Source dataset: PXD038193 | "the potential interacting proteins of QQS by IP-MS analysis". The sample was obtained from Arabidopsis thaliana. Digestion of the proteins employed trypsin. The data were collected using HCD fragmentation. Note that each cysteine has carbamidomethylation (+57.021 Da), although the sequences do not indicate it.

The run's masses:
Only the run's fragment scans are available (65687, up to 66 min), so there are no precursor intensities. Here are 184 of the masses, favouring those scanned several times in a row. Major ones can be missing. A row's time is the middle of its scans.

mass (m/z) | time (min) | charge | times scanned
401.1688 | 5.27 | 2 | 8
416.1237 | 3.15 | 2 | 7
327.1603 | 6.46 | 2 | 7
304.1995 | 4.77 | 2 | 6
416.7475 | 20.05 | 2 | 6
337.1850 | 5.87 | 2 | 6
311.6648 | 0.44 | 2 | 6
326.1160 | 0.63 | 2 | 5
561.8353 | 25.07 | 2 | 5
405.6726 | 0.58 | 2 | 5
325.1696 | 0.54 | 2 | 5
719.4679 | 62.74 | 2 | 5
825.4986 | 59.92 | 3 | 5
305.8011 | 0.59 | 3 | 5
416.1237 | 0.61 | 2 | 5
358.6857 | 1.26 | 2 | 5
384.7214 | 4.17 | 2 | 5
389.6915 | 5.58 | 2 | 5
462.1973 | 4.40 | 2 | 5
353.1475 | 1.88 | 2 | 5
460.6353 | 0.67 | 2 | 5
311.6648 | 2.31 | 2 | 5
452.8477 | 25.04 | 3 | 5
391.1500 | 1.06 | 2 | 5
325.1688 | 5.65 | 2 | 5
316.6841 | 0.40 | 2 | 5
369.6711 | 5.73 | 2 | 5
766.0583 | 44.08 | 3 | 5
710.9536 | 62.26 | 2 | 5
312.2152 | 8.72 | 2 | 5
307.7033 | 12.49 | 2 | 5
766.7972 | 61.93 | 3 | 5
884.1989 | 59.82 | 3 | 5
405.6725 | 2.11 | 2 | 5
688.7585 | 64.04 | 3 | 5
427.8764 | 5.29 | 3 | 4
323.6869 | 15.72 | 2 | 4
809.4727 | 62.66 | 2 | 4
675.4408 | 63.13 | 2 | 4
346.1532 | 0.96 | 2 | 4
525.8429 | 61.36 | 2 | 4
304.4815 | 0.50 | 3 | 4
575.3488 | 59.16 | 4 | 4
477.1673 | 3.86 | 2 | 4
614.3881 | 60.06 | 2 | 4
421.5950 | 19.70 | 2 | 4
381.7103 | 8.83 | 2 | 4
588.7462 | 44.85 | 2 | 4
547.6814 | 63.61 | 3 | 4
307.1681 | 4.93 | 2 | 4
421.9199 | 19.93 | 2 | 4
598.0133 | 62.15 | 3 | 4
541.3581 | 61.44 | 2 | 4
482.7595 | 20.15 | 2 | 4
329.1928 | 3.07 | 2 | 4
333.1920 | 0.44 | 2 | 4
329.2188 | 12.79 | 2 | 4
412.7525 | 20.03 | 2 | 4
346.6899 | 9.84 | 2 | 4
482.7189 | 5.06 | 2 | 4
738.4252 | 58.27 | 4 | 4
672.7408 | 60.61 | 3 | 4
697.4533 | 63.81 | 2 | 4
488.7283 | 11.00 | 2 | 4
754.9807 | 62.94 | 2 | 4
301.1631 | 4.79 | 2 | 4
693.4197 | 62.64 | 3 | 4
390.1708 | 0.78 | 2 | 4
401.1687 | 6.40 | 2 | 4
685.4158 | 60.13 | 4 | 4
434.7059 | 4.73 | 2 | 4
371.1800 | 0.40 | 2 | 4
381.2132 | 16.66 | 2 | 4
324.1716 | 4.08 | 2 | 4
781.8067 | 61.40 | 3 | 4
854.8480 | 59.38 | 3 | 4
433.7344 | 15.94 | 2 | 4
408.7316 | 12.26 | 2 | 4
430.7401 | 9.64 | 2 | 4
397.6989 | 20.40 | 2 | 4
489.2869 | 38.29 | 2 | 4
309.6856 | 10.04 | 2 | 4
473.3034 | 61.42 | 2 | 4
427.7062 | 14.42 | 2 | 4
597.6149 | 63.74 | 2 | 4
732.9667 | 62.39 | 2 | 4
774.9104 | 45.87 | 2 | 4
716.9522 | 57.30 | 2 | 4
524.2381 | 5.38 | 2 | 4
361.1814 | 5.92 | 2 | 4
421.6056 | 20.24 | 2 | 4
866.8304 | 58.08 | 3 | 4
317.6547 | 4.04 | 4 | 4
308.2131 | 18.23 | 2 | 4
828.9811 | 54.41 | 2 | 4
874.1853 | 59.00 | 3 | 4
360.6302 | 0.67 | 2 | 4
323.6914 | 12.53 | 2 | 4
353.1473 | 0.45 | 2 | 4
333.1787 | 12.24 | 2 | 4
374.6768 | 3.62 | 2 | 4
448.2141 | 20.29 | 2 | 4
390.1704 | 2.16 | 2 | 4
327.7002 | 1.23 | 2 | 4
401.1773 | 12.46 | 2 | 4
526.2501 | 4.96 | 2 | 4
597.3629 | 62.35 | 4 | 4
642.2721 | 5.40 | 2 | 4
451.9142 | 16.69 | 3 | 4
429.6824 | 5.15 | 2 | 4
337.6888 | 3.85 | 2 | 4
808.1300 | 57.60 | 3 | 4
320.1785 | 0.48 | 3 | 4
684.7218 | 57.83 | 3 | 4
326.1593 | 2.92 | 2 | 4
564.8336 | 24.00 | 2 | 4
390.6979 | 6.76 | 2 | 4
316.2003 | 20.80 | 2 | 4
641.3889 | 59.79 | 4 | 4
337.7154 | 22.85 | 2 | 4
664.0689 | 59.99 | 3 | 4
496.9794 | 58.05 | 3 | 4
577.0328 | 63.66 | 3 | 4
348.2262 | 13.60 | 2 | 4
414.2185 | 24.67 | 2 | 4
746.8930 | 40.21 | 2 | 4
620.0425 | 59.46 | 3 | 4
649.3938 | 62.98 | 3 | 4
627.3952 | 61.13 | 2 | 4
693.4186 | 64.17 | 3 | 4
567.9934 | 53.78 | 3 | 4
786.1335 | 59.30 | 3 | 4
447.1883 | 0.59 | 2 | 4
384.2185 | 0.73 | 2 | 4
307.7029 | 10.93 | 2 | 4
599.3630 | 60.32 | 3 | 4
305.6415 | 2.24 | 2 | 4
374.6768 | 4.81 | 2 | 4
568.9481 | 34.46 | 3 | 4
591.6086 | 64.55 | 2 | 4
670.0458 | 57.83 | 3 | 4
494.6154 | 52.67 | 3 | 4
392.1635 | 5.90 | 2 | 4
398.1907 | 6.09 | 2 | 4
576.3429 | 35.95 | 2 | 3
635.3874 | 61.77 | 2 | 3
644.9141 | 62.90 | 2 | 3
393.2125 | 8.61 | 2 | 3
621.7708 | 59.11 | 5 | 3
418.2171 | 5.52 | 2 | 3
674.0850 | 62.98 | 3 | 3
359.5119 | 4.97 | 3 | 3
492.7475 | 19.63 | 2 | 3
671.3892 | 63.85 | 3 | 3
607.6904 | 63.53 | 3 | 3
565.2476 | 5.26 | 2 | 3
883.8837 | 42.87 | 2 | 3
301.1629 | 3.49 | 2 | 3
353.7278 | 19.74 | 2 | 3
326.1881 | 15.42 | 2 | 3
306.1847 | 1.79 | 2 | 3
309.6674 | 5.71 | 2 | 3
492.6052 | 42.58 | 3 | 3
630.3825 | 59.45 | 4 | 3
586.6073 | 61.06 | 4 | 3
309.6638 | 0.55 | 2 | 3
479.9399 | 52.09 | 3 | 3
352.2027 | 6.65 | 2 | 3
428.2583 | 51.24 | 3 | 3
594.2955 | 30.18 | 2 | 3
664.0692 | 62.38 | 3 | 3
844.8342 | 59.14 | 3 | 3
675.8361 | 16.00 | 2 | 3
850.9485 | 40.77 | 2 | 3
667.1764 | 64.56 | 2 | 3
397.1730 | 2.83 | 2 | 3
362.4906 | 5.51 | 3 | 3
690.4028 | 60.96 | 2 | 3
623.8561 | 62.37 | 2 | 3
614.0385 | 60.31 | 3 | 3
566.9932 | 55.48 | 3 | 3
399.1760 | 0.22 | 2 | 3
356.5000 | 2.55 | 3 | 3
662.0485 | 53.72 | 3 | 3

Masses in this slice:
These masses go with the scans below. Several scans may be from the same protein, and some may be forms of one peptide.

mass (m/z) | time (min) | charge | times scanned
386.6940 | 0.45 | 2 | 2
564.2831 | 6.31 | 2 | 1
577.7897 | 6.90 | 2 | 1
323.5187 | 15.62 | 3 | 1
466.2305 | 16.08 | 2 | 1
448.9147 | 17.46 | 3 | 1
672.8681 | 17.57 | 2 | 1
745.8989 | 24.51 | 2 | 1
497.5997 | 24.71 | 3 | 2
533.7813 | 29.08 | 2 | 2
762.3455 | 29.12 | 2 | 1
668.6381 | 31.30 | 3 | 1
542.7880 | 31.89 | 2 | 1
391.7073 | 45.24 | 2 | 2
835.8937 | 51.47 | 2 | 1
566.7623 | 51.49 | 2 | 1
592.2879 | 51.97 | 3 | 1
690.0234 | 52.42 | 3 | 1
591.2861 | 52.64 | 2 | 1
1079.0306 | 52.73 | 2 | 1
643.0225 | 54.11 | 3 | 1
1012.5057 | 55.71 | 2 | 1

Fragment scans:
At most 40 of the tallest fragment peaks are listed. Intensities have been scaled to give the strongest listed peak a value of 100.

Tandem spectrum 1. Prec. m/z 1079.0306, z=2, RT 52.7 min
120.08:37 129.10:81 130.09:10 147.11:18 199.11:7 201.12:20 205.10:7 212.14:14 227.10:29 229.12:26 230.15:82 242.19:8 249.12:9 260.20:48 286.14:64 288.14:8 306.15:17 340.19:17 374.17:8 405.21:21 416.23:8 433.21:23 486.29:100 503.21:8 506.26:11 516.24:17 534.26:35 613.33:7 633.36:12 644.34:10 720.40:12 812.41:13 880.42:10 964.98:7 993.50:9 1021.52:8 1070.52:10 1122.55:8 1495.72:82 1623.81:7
Explained peaks:
y1 147.11
y2 260.20
y4 486.29
y5 633.36
y6 720.40
y7 880.42
y8 993.50
y9 1122.55
y12 1495.72
y13 1623.81
y13 2+ 812.41
y16 2+ 964.98
y17 2+ 1021.52
b2 229.12
b3 286.14
b4 433.21
b5 534.26
y1-H2O 129.10
y1-NH3 130.09
y2-H2O 242.19
b5-H2O 516.24
b6-H2O 644.34
a2 201.12
a4 405.21
a5 506.26
p-NH3 2+ 1070.52
PE-CO internal 199.11
GF internal 205.10
TK-H2O internal 212.14
PE internal 227.10
TK internal 230.15
FT internal 249.12
GFT-H2O internal 288.14
GFT internal 306.15
PEL internal 340.19
PFE internal 374.17
PFEE internal 503.21
immonium F 120.08
Candidates, best first:
- DLGFTKPFEELCSFPELK: 99%
Source protein: Long chain acyl-CoA synthetase 1 (LACS1, O22898)

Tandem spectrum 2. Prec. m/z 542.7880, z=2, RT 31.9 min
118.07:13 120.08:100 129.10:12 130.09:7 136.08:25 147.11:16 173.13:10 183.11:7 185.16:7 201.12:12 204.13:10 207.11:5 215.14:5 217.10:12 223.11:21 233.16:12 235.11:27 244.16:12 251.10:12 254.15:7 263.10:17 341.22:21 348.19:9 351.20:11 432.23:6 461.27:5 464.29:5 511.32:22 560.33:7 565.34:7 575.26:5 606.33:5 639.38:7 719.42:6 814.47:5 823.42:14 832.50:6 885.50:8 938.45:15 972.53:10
Explained peaks:
y1 147.11
y2 204.13
y4 348.19
y5 461.27
y6 560.33
b2 263.10
y1-H2O 129.10
y1-NH3 130.09
a2 235.11
IS-CO internal 173.13
IS-H2O internal 183.11
IS internal 201.12
immonium F 120.08
immonium Y 136.08
Candidates, best first:
- FDYVVISGGK: 99%
Source protein: Protein trichome birefringence-like 25 (TBL25, Q84JH9) (or a close relative)
Likely co-fragmented peptide: FDEETLGFK (2+, m/z 543.26): y3 351.20, y4 464.29, y5 565.34, y7 823.42, y8 938.45

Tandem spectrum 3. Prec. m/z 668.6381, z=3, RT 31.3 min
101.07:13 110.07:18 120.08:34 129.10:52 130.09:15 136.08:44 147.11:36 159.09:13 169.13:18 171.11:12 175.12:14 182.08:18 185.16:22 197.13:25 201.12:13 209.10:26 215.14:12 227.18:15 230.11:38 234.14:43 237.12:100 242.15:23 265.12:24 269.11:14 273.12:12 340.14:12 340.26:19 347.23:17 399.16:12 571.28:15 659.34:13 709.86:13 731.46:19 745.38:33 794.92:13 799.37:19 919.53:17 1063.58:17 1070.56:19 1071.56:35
Explained peaks:
y1 147.11
y7 799.37
y11 2+ 571.28
y1-H2O 129.10
y1-NH3 130.09
y4-NH3 2+ 237.12
a1 101.07
TGA internal 230.11
GAL internal 242.15
immonium H 110.07
immonium F 120.08
Candidates, best first:
- QFDDDELTGALGDHQTNK: 60%
Source protein: ATP-dependent helicase BRM (BRM, Q6EVK6), if the peptide is right

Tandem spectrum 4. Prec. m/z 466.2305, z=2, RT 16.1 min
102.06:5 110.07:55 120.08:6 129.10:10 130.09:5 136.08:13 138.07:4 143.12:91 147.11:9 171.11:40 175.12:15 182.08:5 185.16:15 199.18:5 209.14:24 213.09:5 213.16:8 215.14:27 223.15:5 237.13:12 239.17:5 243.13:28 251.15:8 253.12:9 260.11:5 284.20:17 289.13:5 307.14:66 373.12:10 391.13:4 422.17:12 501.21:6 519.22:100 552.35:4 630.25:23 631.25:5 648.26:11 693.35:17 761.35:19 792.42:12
Explained peaks:
y1 147.11
y2 307.14
y3 422.17
y4 519.22
y4 2+ 260.11
y5 648.26
y6 761.35
b2 171.11
b3 284.20
y1-H2O 129.10
y1-NH3 130.09
y2-H2O 289.13
y4-H2O 501.21
y5-H2O 630.25
a2 143.12
PD internal 213.09
LE-CO internal 215.14
LE internal 243.13
PDC internal 373.12
immonium E 102.06
Candidates, best first:
- GLLEPDCK: 99%
Source protein: Long chain acyl-CoA synthetase 1 (LACS1, O22898)

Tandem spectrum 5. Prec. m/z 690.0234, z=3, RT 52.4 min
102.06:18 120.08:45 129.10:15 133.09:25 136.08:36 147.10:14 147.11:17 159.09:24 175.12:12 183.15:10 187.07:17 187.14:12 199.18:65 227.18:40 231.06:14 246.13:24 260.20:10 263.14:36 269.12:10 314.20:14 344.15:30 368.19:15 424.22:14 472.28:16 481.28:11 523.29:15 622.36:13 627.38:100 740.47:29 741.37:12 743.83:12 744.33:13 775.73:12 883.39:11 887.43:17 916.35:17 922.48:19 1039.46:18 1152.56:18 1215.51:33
Explained peaks:
y1 147.11
y2 260.20
y6 627.38
y6 2+ 314.20
y7 740.47
b8 916.35
b11 1215.51
y1-H2O 129.10
PNG internal 269.12
PNGV internal 368.19
PNGVL internal 481.28
immonium E 102.06
immonium F 120.08
immonium W 159.09
Candidates, best first:
- DGWFHTGDIGEILPNGVLK: 90%
Source protein: Long chain acyl-CoA synthetase 1 (LACS1, O22898)
Likely co-fragmented peptide: DDLLNWVVNYK (2+, m/z 689.85): b2 231.06, b3 344.15, y3 424.22, y4 523.29, y5 622.36, y7 922.48

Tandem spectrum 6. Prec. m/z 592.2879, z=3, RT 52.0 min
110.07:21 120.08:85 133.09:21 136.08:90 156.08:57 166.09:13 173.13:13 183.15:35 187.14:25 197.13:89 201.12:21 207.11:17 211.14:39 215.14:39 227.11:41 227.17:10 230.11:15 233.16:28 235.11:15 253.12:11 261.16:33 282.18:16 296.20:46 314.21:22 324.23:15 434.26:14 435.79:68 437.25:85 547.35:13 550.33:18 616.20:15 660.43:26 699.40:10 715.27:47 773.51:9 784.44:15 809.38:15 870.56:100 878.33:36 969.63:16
Explained peaks:
y1 156.08
y2 227.11
y4 437.25
y5 550.33
y7 784.44
b5 616.20
b6 715.27
b7 878.33
PLA internal 282.18
LPL internal 324.23
immonium H 110.07
immonium F 120.08
immonium Y 136.08
Candidates, best first:
- M[Oxidation]THDDVYLSFLPLAH: 98%
Source protein: Long chain acyl-CoA synthetase 1 (LACS1, O22898)

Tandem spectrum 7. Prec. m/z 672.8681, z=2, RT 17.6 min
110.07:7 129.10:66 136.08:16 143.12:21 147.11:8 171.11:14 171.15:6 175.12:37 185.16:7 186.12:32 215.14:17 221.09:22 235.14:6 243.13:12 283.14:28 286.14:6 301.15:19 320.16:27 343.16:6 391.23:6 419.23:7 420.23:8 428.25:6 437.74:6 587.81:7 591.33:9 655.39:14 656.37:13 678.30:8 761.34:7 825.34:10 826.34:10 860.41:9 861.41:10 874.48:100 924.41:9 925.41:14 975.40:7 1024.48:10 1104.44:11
Explained peaks:
y1 175.12
y5 591.33
y8 874.48
y8 2+ 437.74
y11 2+ 587.81
b2 171.11
b3 286.14
b4 343.16
y3-NH3 420.23
a2 143.12
DGK internal 301.15
immonium Y 136.08
Candidates, best first:
- GIDGKPSVGPVYR: 99%
Source protein: Long chain acyl-CoA synthetase 1 (LACS1, O22898)
Likely co-fragmented peptide: YGVVVM[Oxidation]EESTGR (2+, m/z 671.82): b2 221.09, b3 320.16, b4 419.23, y6 678.30, y7 825.34, y8 924.41

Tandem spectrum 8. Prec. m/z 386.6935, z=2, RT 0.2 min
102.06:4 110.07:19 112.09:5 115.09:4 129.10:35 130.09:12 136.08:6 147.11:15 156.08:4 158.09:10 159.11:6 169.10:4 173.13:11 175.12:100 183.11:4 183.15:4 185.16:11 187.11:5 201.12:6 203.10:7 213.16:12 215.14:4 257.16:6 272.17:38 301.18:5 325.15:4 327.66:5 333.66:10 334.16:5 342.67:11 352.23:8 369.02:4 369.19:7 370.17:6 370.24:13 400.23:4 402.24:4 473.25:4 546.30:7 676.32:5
Explained peaks:
y1 175.12
y4 400.23
b2 169.10
y1-NH3 158.09
immonium R-NH3 112.09
Candidates, best first:
- PAM[Oxidation]GPAGR: 35%
Source protein: ATP-dependent helicase BRM (BRM, Q6EVK6), if the peptide is right

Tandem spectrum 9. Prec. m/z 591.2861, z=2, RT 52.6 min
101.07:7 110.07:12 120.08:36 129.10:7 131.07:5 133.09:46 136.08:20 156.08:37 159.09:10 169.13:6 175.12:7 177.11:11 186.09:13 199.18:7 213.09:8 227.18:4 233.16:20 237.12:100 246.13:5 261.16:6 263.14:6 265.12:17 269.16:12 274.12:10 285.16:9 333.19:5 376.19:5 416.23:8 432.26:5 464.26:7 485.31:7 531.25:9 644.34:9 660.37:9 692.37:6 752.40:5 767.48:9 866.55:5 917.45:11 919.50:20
Explained peaks:
y1 156.08
y2 269.16
y3 416.23
y5 644.34
y7 917.45
b2 265.12
a2 237.12
FL-CO internal 233.16
FL internal 261.16
SW internal 274.12
IDF internal 376.19
immonium H 110.07
immonium F 120.08
immonium Y 136.08
immonium W 159.09
Candidates, best first:
- TYSWIDFLH: 99%
Source protein: Long chain acyl-CoA synthetase 1 (LACS1, O22898)

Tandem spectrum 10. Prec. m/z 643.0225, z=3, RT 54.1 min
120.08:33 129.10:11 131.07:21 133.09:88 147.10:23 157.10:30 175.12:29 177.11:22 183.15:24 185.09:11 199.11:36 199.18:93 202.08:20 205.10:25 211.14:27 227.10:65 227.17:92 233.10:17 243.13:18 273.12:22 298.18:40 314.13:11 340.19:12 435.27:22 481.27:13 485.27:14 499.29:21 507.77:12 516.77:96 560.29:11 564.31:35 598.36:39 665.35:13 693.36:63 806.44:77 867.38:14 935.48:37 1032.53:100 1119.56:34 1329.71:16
Explained peaks:
y1 175.12
y3 435.27
y4 564.31
y5 693.36
y6 806.44
y7 935.48
y8 1032.53
y8 2+ 516.77
y9 1119.56
y9 2+ 560.29
y11 1329.71
y11 2+ 665.35
b2 227.17
b7 598.36
y8-H2O 2+ 507.77
a2 199.18
SP-CO internal 157.10
PL-CO internal 183.15
SP internal 185.09
PE-CO internal 199.11
SGG internal 202.08
PL internal 211.14
PE internal 227.10
EI internal 243.13
SGGA internal 273.12
PLS internal 298.18
SPE internal 314.13
PEI internal 340.19
immonium F 120.08
Candidates, best first:
- LLVSGGAPLSPEIEEFLR: 99%
Source protein: Long chain acyl-CoA synthetase 1 (LACS1, O22898)

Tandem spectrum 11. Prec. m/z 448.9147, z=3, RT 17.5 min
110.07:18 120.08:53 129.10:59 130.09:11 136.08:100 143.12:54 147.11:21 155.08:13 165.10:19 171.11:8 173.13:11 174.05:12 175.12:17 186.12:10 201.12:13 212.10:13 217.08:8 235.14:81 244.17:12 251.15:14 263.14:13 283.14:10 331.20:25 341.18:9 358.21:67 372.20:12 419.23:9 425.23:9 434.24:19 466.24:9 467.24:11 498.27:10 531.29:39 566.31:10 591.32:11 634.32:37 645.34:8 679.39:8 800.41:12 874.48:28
Same neutral mass as scan 7, at another charge and at about the same time. Recurring here: that scan's b2, y1, y5 and y8.
Explained peaks:
y1 175.12
y5 591.32
y8 874.48
b2 171.11
a2 143.12
PSVG internal 341.18
immonium Y 136.08
Candidates, best first:
- GIDGKPSVGPVYR: 90%
Source protein: Long chain acyl-CoA synthetase 1 (LACS1, O22898)

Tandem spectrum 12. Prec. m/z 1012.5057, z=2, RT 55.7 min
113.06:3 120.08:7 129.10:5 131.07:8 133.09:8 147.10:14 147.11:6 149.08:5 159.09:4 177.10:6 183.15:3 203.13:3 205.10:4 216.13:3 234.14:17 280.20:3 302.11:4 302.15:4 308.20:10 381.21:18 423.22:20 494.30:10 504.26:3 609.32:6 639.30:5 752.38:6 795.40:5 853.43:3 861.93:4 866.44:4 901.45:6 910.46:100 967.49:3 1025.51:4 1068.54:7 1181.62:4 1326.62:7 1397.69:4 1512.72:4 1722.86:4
Explained peaks:
y1 147.11
y2 234.14
y3 381.21
y4 494.30
y5 609.32
y6 795.40
y7 866.44
y8 967.49
y9 1068.54
y10 1181.62
y12 1397.69
y13 1512.72
y15 1722.86
y15 2+ 861.93
y16 2+ 910.46
b2 205.10
b3 302.15
y1-H2O 129.10
y2-H2O 216.13
y16-H2O 2+ 901.45
a2 177.10
WD internal 302.11
PPI internal 308.20
PPID internal 423.22
PPIDSE internal 639.30
immonium F 120.08
immonium W 159.09
Candidates, best first:
- GFPPIDSEITTAWDIFSK: 99%
Source protein: Long chain acyl-CoA synthetase 1 (LACS1, O22898)

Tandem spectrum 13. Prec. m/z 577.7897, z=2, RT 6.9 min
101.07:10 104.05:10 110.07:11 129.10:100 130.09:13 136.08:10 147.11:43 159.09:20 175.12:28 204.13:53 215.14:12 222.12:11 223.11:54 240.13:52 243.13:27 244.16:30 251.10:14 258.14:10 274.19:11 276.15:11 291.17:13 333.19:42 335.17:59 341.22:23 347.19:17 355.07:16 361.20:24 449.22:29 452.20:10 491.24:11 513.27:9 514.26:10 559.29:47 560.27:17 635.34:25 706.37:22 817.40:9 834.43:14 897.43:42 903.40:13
Explained peaks:
y1 147.11
y2 244.16
y3 341.22
y8 897.43
y8 2+ 449.22
y9 2+ 513.27
b2 258.14
y1-H2O 129.10
y1-NH3 130.09
b2-H2O 240.13
Candidates, best first:
- EKPEDTNPPK: 99%
Source protein: Long chain acyl-CoA synthetase 1 (LACS1, O22898)

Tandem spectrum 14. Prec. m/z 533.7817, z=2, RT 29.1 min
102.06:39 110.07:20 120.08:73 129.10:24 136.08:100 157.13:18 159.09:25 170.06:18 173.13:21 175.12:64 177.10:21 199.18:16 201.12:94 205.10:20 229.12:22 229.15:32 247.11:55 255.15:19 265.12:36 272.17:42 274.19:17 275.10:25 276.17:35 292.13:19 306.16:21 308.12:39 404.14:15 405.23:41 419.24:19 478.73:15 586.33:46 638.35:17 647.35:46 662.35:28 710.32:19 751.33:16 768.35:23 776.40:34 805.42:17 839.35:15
Explained peaks:
y1 175.12
y2 276.17
y6 662.35
b2 205.10
b3 292.13
a2 177.10
immonium F 120.08
Candidates, best first:
- FGSLSALDTR: 99%
Source protein: ATP-dependent helicase BRM (BRM, Q6EVK6)

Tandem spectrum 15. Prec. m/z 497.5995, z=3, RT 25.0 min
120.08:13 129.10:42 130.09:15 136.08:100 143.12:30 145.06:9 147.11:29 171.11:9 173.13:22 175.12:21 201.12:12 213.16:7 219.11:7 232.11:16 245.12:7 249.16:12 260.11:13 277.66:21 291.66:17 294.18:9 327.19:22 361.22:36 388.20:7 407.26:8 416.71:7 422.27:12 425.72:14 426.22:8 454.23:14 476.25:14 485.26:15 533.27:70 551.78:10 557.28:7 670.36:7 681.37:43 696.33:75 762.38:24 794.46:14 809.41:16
Explained peaks:
y1 175.12
y3 361.22
y4 476.25
y5 533.27
y6 696.33
y7 809.41
b2 260.11
b3 388.20
b4 485.26
b5 2+ 291.66
b6 681.37
b7 794.46
y2-NH3 245.12
a2 232.11
VI internal 213.16
PPV internal 294.18
PPVI internal 407.26
VKPP internal 422.27
immonium Y 136.08
Candidates, best first:
- CVKPPVIYGDVSR selected as M+1: 90%
Source protein: 5-methyltetrahydropteroyltriglutamate--homocysteine methyltransferase 1 (MS1, O50008) (or a close relative)

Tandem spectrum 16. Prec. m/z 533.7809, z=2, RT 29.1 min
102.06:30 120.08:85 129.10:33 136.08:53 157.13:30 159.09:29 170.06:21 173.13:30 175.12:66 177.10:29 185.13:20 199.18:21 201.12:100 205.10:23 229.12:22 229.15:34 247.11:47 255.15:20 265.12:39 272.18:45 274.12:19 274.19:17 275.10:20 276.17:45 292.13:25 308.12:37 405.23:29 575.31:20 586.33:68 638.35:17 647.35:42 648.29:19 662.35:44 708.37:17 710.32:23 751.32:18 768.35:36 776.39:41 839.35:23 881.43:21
The same precursor as scan 14 and at about the same time. Shared peaks include that scan's b2, b3, y1, y2 and y6.
Explained peaks:
y1 175.12
y2 276.17
y5 575.31
y6 662.35
b2 205.10
b3 292.13
b3-H2O 274.12
a2 177.10
immonium F 120.08
Candidates, best first:
- FGSLSALDTR: 99%
Source protein: ATP-dependent helicase BRM (BRM, Q6EVK6)

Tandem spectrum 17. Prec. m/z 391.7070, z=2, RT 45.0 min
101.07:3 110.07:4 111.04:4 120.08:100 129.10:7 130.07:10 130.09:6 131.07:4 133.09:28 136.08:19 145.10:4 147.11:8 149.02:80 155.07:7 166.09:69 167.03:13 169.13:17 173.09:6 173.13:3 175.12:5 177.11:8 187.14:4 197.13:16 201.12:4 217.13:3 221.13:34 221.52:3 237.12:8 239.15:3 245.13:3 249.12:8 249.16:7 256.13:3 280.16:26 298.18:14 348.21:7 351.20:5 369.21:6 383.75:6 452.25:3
Explained peaks:
y1 166.09
y2 237.12
b2 249.12
a2 221.13
PVT-H2O internal 280.16
PVT internal 298.18
PVTA internal 369.21
immonium F 120.08
Candidates, best first:
- TFPVTAF: 85%
Source protein: hypothetical protein (AT9943_LOCUS759, A0A5S9TFP6)

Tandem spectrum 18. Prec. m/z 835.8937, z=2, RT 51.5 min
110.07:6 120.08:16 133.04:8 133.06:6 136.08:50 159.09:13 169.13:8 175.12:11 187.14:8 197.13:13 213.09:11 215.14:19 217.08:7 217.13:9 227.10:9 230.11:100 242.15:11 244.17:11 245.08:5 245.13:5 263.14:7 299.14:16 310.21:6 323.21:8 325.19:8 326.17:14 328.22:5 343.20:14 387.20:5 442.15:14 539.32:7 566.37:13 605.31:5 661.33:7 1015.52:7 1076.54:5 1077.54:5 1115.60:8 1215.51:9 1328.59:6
Against scan 5, this peptide measures about 397.28 Da lighter. The peaks in common include scan 5's b11. Moved by the same mass: scan 5's y6 to 230.11 (y2 here), y7 to 343.20 (y3 here).
Explained peaks:
y1 133.06
y2 230.11
y3 343.20
b11 1215.51
b12 1328.59
y2-NH3 213.09
y3-H2O 325.19
y3-NH3 326.17
immonium H 110.07
immonium F 120.08
immonium W 159.09
Candidates, best first:
- DGWFHTGDIGEILPN: 85%
Source protein: Long chain acyl-CoA synthetase 1 (LACS1, O22898)

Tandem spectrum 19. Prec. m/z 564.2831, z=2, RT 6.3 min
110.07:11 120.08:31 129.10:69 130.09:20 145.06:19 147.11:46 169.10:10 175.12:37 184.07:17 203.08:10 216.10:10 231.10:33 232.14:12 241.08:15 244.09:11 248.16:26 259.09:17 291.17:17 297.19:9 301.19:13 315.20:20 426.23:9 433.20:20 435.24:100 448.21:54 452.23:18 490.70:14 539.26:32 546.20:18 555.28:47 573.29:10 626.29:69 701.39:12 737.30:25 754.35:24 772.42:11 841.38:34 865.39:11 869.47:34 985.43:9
Explained peaks:
y1 147.11
y3 315.20
y5 573.29
y6 701.39
y7 772.42
y8 869.47
y8 2+ 435.24
b2 259.09
b5 555.28
y1-H2O 129.10
y1-NH3 130.09
y3-H2O 297.19
y4-H2O 426.23
b2-H2O 241.08
a2 231.10
Candidates, best first:
- EEPAKEEPAK: 99%
Source protein: hypothetical protein (AT9943_LOCUS759, A0A5S9TFP6)
Likely co-fragmented peptide: GSGSSQSSGYGR (2+, m/z 565.25): b2 145.06, y1 175.12, y2 232.14, y4 452.23, y5 539.26, y6 626.29, y7 754.35, y8 841.38, y10 985.43

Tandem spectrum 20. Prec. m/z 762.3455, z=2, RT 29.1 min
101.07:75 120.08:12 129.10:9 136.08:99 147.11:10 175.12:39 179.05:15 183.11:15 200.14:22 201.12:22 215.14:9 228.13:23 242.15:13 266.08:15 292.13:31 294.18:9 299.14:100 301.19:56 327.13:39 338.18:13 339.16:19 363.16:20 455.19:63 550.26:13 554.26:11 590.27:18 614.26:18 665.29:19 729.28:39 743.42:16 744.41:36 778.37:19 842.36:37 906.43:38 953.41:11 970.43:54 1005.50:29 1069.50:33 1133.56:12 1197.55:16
Explained peaks:
y1 175.12
y2 338.18
y4 614.26
y5 729.28
y6 842.36
y7 970.43
y8 1069.50
y9 1197.55
b2 327.13
b3 455.19
b4 554.26
y4-CH4SO 550.26
y7-CH4SO 906.43
y7-NH3 953.41
y8-CH4SO 1005.50
y9-CH4SO 1133.56
y9-H2O 2+ 590.27
b5-NH3 665.29
b6-NH3 778.37
a2 299.14
QV-CO internal 200.14
QV internal 228.13
QI internal 242.15
YQ internal 292.13
immonium Q 101.07
immonium Y 136.08
Candidates, best first:
- YYQVQIDEM[Oxidation]YR: 99%
Source protein: Long chain acyl-CoA synthetase 1 (LACS1, O22898)

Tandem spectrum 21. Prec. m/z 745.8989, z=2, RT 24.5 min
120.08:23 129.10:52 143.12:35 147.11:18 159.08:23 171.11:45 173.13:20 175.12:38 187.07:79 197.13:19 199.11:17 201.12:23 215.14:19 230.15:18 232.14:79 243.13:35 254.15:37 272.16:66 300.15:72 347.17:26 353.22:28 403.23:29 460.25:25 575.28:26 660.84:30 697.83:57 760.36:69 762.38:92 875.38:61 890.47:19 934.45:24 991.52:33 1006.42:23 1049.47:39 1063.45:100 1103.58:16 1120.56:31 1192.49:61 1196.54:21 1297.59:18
Explained peaks:
y1 175.12
y3 403.23
y6 762.38
y7 890.47
y8 991.52
y9 1120.56
y11 2+ 660.84
b2 171.11
b3 272.16
b3-H2O 254.15
b4-H2O 353.22
a2 143.12
immonium F 120.08
Candidates, best first:
- AVTVETKPFDVER: 99%
Source protein: Long chain acyl-CoA synthetase 1 (LACS1, O22898)

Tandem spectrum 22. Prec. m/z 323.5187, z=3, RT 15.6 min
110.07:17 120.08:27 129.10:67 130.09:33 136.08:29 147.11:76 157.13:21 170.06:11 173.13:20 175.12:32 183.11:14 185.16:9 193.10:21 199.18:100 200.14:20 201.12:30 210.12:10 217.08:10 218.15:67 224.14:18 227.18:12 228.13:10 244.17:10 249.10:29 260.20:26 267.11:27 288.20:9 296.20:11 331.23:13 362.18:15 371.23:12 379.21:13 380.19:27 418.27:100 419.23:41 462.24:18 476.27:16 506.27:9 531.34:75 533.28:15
Explained peaks:
y1 147.11
y2 260.20
y4 476.27
b2 267.11
b3 380.19
y1-H2O 129.10
y1-NH3 130.09
y3-H2O 371.23
b2-H2O 249.10
b3-H2O 362.18
immonium H 110.07
Candidates, best first:
- EHIISELK: 99%
Source protein: Long chain acyl-CoA synthetase 1 (LACS1, O22898)

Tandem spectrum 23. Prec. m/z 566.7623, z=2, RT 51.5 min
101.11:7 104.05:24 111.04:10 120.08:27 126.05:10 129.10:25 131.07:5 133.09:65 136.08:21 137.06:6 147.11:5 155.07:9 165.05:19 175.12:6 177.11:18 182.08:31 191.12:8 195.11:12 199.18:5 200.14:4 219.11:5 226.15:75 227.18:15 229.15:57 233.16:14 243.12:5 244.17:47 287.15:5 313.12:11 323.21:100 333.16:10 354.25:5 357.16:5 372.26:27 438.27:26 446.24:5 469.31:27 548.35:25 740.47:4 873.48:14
Explained peaks:
y1 182.08
y2 313.12
b2 219.11
b3 333.16
b4 446.24
a2 191.12
immonium M 104.05
immonium F 120.08
immonium Y 136.08
Candidates, best first:
- AFNICTIMY: 80%
Source protein: Long chain acyl-CoA synthetase 1 (LACS1, O22898), if the peptide is right

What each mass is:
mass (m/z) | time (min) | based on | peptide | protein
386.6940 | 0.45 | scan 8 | PAM[Oxidation]GPAGR (only a guess) | BRM, if the peptide is right
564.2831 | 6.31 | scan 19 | EEPAKEEPAK | hypothetical protein (A0A5S9TFP6)
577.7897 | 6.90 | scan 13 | EKPEDTNPPK | LACS1
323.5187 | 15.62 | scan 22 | EHIISELK | LACS1
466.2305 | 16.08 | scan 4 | GLLEPDCK | LACS1
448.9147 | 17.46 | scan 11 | GIDGKPSVGPVYR | LACS1
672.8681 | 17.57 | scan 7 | GIDGKPSVGPVYR | LACS1
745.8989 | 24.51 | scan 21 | AVTVETKPFDVER | LACS1
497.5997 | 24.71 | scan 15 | CVKPPVIYGDVSR selected as M+1 | MS1 (or a close relative)
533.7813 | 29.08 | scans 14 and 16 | FGSLSALDTR | BRM
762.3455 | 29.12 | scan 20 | YYQVQIDEM[Oxidation]YR | LACS1
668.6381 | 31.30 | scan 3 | QFDDDELTGALGDHQTNK (uncertain) | BRM, if the peptide is right
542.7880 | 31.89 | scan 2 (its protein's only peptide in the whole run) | FDYVVISGGK | TBL25 (or a close relative) (rests on one peptide)
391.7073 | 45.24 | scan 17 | TFPVTAF | hypothetical protein (A0A5S9TFP6)
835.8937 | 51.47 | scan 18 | DGWFHTGDIGEILPN | LACS1
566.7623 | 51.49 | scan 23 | AFNICTIMY (uncertain) | LACS1, if the peptide is right
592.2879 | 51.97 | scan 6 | M[Oxidation]THDDVYLSFLPLAH | LACS1
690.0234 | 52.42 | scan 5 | DGWFHTGDIGEILPNGVLK | LACS1
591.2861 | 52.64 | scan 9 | TYSWIDFLH | LACS1
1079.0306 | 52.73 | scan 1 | DLGFTKPFEELCSFPELK | LACS1
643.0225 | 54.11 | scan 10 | LLVSGGAPLSPEIEEFLR | LACS1
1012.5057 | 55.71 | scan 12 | GFPPIDSEITTAWDIFSK | LACS1

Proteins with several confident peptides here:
- Scans 1, 4, 5, 6, 7, 9, 10, 11, 12, 13, 18, 20, 21 and 22: 13 peptides of Long chain acyl-CoA synthetase 1 (LACS1, O22898). These scans cover residues 14-26, 33-50, 161-168, 197-205, 209-218, 263-277, 387-404, 492-510, 573-598, 614-626 and 643-653 of its 660 residues. Scan 23 may belong here too.
- Scans 17 and 19: 2 peptides of hypothetical protein (AT9943_LOCUS759, A0A5S9TFP6). These scans cover residues 130-136 and 141-150 of its 180 residues.